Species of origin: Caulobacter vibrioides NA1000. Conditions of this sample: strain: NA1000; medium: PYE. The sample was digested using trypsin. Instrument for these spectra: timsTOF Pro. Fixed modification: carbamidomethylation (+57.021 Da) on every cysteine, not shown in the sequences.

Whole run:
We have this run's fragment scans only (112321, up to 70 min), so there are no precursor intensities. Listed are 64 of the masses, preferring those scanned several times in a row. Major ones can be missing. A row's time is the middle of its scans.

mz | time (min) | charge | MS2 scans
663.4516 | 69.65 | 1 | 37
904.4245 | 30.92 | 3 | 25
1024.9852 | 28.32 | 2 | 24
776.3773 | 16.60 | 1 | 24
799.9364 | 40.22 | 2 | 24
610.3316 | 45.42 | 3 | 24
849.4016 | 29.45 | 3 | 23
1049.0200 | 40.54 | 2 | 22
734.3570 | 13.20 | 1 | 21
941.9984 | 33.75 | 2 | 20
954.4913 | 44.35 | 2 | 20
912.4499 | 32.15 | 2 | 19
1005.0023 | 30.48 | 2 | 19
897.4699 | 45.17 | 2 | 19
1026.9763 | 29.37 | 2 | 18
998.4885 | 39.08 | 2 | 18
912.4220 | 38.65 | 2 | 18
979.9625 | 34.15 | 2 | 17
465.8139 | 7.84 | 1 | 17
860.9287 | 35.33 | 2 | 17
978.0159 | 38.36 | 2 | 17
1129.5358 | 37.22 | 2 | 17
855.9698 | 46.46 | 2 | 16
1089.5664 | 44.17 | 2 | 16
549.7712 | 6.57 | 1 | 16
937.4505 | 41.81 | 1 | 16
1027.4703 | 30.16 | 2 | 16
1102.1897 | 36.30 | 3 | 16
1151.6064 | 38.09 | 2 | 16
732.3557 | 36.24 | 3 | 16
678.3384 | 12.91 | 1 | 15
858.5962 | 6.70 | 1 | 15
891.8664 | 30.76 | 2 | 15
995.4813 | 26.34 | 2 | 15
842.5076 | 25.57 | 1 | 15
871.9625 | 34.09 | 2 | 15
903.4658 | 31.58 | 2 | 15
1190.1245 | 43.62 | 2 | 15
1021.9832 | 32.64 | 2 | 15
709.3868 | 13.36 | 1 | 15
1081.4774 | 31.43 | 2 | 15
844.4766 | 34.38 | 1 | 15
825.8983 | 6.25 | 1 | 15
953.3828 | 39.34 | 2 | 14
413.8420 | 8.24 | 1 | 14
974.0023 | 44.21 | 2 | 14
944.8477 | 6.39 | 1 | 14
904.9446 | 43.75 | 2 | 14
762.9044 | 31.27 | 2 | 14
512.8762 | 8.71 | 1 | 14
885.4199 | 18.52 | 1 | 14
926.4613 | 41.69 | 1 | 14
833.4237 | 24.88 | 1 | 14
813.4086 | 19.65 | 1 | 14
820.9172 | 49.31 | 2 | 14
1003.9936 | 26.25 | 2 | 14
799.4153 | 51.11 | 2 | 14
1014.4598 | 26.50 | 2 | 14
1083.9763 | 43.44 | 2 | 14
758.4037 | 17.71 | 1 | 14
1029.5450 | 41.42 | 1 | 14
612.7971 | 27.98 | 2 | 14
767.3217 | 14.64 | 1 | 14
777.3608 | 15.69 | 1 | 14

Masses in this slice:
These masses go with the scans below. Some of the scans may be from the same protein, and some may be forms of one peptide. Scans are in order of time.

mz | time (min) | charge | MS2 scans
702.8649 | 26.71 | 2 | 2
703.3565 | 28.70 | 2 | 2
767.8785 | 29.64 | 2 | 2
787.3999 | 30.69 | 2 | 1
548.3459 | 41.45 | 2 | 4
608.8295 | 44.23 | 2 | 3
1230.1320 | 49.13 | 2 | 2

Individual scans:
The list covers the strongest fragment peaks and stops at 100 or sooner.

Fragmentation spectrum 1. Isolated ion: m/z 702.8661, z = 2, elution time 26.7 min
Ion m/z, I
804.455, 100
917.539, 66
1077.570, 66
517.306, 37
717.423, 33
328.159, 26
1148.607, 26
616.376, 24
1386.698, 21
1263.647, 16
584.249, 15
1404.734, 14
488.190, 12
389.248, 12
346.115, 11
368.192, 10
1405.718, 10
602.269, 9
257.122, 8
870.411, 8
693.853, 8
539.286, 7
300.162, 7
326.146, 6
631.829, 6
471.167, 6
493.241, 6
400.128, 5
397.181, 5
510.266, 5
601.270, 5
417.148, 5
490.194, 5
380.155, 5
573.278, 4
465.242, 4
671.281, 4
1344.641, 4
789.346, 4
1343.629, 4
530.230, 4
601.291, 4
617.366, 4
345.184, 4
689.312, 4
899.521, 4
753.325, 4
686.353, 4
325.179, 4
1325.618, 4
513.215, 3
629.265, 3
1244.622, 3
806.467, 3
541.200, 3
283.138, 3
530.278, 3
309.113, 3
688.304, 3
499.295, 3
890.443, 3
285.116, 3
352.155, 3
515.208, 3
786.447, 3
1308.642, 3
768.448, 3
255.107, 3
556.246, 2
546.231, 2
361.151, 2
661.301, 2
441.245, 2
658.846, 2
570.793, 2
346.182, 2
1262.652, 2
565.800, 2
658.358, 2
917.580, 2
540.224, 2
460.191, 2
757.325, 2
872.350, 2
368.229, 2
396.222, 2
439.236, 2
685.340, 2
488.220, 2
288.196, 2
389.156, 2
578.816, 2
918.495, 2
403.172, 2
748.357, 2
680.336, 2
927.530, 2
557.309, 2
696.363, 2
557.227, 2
Annotation: {"y3 +TLR": 389.248, "y4 +Q": 517.306, "y5 +V": 616.376, "y6 +T": 717.423, "y7 +S": 804.455, "y8 +L": 917.539, "y9 +C": 1077.570, "y9^2": 539.286, "y10 +A": 1148.607, "y11 +N": 1262.652, "y11^2": 631.829, "b3 +AAN": 257.122, "b4 +A": 328.159, "b5 +C": 488.190, "b6 +L": 601.270, "b7 +S": 688.304, "b8 +T": 789.346, "y4-H2O": 499.295, "y7-H2O": 786.447, "y8-H2O": 899.521, "y9-H2O^2": 530.278, "y10-H2O^2": 565.800, "y11-H2O": 1244.622, "b5-NH3": 471.167, "b6-NH3": 584.249, "b7-NH3": 671.281, "b9-H2O": 870.411, "a5": 460.191, "a6": 573.278, "prec-H2O^2": 693.853, "internal NAC": 346.115, "internal CLS": 361.151}
Candidate: AANACLSTVQTLR, 99%

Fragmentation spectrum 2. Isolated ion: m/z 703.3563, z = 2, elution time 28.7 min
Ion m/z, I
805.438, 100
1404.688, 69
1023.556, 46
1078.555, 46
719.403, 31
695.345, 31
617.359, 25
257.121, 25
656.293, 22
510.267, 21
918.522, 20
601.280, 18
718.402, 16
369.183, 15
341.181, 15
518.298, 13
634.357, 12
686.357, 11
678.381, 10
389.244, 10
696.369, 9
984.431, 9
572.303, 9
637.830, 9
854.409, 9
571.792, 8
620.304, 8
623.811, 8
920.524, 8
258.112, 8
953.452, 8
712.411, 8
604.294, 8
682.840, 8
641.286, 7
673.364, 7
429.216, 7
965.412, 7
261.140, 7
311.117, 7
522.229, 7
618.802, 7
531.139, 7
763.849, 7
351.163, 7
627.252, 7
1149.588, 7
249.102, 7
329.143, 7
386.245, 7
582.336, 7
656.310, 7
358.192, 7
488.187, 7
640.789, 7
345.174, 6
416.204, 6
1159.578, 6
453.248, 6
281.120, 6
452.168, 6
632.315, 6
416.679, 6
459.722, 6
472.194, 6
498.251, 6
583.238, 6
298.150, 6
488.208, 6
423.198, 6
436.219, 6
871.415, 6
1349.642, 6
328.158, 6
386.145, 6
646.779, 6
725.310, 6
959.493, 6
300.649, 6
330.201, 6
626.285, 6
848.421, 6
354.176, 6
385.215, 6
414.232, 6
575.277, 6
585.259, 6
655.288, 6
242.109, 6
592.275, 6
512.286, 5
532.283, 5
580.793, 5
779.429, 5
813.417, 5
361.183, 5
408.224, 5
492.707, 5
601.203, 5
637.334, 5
Annotation: {"y3 +TLR": 389.244, "y4 +E": 518.298, "y5 +V": 617.359, "y6 +T": 718.402, "y7 +S": 805.438, "y8 +L": 918.522, "y9 +C": 1078.555, "y10 +A": 1149.588, "y11^2 +N": 632.315, "b3 +AAN": 257.121, "b4 +A": 328.158, "b5 +C": 488.187, "b6 +L": 601.280, "y11-NH3^2": 623.811, "b9-NH3": 871.415}
Candidate: AANACLSTVETLR, 99%

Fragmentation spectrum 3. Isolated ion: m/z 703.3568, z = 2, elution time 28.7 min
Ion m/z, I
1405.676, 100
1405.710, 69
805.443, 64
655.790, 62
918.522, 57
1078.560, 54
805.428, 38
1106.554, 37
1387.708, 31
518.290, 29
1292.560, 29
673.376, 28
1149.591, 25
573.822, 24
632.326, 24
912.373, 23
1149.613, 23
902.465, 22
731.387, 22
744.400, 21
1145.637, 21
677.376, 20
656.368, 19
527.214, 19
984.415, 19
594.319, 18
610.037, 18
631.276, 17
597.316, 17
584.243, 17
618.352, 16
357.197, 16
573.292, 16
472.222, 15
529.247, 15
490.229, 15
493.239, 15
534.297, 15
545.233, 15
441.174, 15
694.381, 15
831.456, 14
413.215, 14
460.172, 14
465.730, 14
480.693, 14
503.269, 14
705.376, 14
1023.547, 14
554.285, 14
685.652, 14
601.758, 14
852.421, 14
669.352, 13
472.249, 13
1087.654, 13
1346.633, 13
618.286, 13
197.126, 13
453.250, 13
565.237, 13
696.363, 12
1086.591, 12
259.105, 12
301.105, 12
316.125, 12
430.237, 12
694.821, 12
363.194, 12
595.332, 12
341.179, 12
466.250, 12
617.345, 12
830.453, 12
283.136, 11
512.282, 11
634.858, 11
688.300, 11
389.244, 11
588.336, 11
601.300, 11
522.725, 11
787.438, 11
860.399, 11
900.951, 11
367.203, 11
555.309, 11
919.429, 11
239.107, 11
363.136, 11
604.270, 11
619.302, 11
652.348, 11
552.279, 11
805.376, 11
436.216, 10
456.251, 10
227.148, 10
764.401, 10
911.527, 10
The same precursor as scan 2 and at about the same time. The peaks in common include scan 2's y3, y4, y7, y8, y9, y10 and y11^2.
Annotation: {"y3 +TLR": 389.244, "y4 +E": 518.290, "y7 +STV": 805.443, "y8 +L": 918.522, "y9 +C": 1078.560, "y10 +A": 1149.591, "y11^2 +N": 632.326, "b7": 688.300, "y7-H2O": 787.438, "b6-NH3": 584.243, "prec": 1405.710}
Candidate: AANACLSTVETLR, 99%

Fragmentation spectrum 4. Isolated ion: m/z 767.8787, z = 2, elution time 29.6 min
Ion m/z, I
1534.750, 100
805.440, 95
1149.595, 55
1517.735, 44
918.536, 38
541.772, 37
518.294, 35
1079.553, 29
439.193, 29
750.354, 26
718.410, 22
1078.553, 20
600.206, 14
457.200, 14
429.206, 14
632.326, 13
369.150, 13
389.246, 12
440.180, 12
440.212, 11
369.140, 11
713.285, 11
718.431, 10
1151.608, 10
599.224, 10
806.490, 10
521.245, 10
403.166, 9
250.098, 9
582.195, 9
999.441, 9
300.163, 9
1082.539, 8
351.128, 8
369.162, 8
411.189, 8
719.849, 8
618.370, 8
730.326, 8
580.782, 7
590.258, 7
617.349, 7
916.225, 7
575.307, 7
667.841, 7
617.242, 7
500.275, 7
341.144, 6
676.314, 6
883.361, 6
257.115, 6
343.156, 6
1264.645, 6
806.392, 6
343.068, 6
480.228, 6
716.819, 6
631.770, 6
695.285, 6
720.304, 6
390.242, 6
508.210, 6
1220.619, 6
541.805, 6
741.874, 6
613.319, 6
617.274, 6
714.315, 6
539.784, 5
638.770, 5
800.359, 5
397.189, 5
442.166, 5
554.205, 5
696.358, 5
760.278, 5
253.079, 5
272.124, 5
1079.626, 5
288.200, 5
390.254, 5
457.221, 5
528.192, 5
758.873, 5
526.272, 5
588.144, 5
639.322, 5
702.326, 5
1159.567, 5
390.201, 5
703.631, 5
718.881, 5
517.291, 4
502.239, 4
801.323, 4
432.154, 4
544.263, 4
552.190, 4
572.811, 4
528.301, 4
Compared with scan 3, this peptide measures about 129.04 Da heavier. Shared peaks include scan 3's y3, y4, y7, y8, y9, y10 and y11^2.
Annotation: {"y2 +LR": 288.200, "y3 +T": 389.246, "y4 +E": 518.294, "y6 +TV": 718.410, "y7 +S": 805.440, "y8 +L": 918.536, "y9 +C": 1078.553, "y9^2": 539.784, "y10 +A": 1149.595, "y10^2": 575.307, "y11^2 +N": 632.326, "y12^2 +A": 667.841, "b3 +EAA": 272.124, "b5 +NA": 457.200, "b6 +C": 617.242, "b7 +L": 730.326, "y4-H2O": 500.275, "b4-NH3": 369.140, "b5-H2O": 439.193, "b5-NH3": 440.180, "b6-H2O": 599.224, "b6-NH3": 600.206, "b7-NH3": 713.285, "b10-H2O": 999.441, "a7": 702.326, "prec-H2O^2": 758.873, "prec": 1534.750}
Candidate: EAANACLSTVETLR, 99%

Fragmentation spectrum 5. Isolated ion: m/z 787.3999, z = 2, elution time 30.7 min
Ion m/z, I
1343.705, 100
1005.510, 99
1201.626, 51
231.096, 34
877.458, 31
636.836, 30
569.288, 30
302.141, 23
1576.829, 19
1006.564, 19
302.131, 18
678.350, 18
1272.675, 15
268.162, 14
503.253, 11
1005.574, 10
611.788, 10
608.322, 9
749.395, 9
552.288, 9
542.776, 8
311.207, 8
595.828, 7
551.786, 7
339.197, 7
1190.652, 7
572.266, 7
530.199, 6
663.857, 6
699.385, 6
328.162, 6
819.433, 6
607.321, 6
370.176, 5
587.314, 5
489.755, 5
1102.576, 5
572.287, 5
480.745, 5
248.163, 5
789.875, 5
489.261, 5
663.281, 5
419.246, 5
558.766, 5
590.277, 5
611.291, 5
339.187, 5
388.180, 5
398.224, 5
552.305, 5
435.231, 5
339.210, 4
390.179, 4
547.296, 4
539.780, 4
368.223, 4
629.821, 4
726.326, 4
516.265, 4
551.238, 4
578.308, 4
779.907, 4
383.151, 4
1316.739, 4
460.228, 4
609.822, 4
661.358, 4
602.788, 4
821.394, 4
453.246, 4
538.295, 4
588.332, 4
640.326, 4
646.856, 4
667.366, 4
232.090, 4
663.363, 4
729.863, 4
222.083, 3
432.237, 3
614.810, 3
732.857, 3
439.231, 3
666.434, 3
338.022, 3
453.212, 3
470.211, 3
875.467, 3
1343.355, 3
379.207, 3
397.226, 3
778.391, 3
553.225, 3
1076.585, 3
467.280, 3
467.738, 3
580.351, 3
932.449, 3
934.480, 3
Annotation: {"y2 +PD": 231.096, "y3 +A": 302.131, "y6 +PVA": 569.288, "y7 +A": 640.326, "b6": 607.321, "b7 +A": 678.350, "b8 +A": 749.395, "b9 +Q": 877.458, "b9^2": 439.231, "b10 +G": 934.480, "b10^2": 467.738, "b11 +A": 1005.510, "b11^2": 503.253, "b12 +P": 1102.576, "b12^2": 551.786, "b13 +V": 1201.626, "b14 +A": 1272.675, "b14^2": 636.836, "b15 +A": 1343.705, "b12-H2O^2": 542.776, "b15-H2O^2": 663.363, "b15-NH3^2": 663.857, "prec-H2O^2": 778.391, "internal AAQG": 328.162, "b12^2 iso1": 552.288}
Candidate: GALDHLAAQGAPVAAPD, 99%

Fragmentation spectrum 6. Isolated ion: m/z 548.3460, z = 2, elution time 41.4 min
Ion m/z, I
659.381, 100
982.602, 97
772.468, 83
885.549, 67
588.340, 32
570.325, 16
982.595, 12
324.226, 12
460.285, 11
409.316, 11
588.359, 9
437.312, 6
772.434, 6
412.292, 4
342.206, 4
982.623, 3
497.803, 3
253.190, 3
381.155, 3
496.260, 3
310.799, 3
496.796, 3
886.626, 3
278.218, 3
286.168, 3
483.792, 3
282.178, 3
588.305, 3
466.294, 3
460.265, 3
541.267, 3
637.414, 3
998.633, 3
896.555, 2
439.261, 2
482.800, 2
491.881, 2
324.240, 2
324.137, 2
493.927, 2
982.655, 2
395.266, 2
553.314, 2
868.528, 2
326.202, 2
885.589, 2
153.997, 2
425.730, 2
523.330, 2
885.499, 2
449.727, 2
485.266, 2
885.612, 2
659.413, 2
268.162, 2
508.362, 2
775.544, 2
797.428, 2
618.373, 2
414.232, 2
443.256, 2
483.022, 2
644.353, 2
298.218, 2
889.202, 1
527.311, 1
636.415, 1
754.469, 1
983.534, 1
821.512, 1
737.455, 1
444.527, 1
Annotation: {"y4": 460.285, "y5 +Q": 588.340, "y6 +A": 659.381, "y7 +I": 772.468, "y8 +L": 885.549, "y9 +P": 982.602, "b3 +LPL": 324.226, "b4 +I": 437.312, "b6 +AQ": 636.415, "b7 +T": 737.455, "y4-NH3": 443.256, "y5-H2O": 570.325, "y5-NH3^2": 286.168, "y7-H2O": 754.469, "y8-NH3": 868.528, "y9-H2O^2": 482.800, "a4": 409.316, "internal PLIA": 395.266, "internal IAQT": 414.232}
Candidate: LPLIAQTLAR, 99%

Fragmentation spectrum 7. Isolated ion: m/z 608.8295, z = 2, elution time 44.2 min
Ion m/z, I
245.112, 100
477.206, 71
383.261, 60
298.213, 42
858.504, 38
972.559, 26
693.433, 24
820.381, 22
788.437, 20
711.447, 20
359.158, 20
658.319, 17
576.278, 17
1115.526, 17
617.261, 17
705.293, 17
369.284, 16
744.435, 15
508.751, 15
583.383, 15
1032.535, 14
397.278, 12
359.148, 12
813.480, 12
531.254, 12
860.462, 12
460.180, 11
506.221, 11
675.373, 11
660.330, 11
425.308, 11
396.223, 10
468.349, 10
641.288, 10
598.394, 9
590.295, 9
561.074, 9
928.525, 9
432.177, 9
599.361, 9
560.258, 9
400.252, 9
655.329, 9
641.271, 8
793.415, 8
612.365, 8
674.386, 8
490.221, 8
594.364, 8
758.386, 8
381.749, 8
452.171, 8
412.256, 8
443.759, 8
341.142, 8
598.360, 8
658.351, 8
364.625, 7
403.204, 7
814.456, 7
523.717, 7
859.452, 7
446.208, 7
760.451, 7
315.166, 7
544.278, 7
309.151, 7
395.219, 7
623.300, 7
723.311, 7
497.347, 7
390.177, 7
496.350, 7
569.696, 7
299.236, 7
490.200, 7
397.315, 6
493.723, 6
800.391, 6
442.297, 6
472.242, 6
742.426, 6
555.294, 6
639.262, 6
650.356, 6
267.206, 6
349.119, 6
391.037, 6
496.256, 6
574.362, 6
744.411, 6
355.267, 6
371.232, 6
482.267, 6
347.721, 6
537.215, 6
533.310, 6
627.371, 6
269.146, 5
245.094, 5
Annotation: {"y2 +PE": 245.112, "y3 +N": 359.158, "y4 +F": 506.221, "y7 +VSQ": 820.381, "y9 +IV": 1032.535, "b3 +IAI": 298.213, "b4 +V": 397.278, "b5 +V": 496.350, "b6 +S": 583.383, "b7 +Q": 711.447, "b8 +F": 858.504, "b9 +N": 972.559, "y3-H2O": 341.142, "y5-NH3": 617.261, "b7-H2O": 693.433, "a4": 369.284, "internal VSQ": 315.166, "internal QFN": 390.177, "internal SQFN": 477.206}
Candidate: IAIVVSQFNPE, 99%

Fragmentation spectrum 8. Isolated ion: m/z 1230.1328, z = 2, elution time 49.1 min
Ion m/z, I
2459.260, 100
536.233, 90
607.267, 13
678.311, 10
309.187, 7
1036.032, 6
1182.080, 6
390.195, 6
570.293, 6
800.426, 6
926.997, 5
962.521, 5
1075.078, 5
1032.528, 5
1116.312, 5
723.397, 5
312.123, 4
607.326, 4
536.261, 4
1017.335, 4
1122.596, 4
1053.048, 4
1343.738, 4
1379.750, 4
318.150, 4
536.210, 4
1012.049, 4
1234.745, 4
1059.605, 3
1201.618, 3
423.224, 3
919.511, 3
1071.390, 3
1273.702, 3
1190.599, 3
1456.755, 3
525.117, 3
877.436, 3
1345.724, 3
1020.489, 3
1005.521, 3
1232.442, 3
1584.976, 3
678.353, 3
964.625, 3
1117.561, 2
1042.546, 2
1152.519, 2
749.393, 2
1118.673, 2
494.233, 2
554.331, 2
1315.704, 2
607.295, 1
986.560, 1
Compared with scan 5, this peptide measures about 885.47 Da heavier. Recurring here: scan 5's b6, b7, b8, b11 and b13.
Annotation: {"y5": 536.233, "y6 +A": 607.267, "y7 +A": 678.311, "b5": 494.233, "b6 +L": 607.326, "b7 +A": 678.353, "b8 +A": 749.393, "b9 +Q": 877.436, "b11 +GA": 1005.521, "b13 +PV": 1201.618, "b20^2": 926.997, "b21^2 +A": 962.521, "b24^2 +PGA": 1075.078, "prec": 2459.260}
Candidate: GALDHLAAQGAPVAAPDIIAAPGAYE, 90%

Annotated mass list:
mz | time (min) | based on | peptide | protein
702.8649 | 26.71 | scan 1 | AANACLSTVQTLR | ribH1
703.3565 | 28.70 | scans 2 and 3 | AANACLSTVETLR | ribH1 (or a close relative)
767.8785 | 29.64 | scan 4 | EAANACLSTVETLR | ribH1 (or a close relative)
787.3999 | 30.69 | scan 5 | GALDHLAAQGAPVAAPD | ribH1
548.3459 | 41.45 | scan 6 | LPLIAQTLAR | ribH1
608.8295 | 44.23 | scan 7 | IAIVVSQFNPE | ribH1
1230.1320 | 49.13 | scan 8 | GALDHLAAQGAPVAAPDIIAAPGAYE | ribH1

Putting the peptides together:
- Scans 1, 2, 3, 4, 5, 6, 7 and 8: 7 peptides of 6,7-dimethyl-8-ribityllumazine synthase 1 (ribH1, Q9A9S4). These scans cover residues 9-19, 27-62 and 132-145 of its 153 residues. 2 of the peptides could also come from a close relative.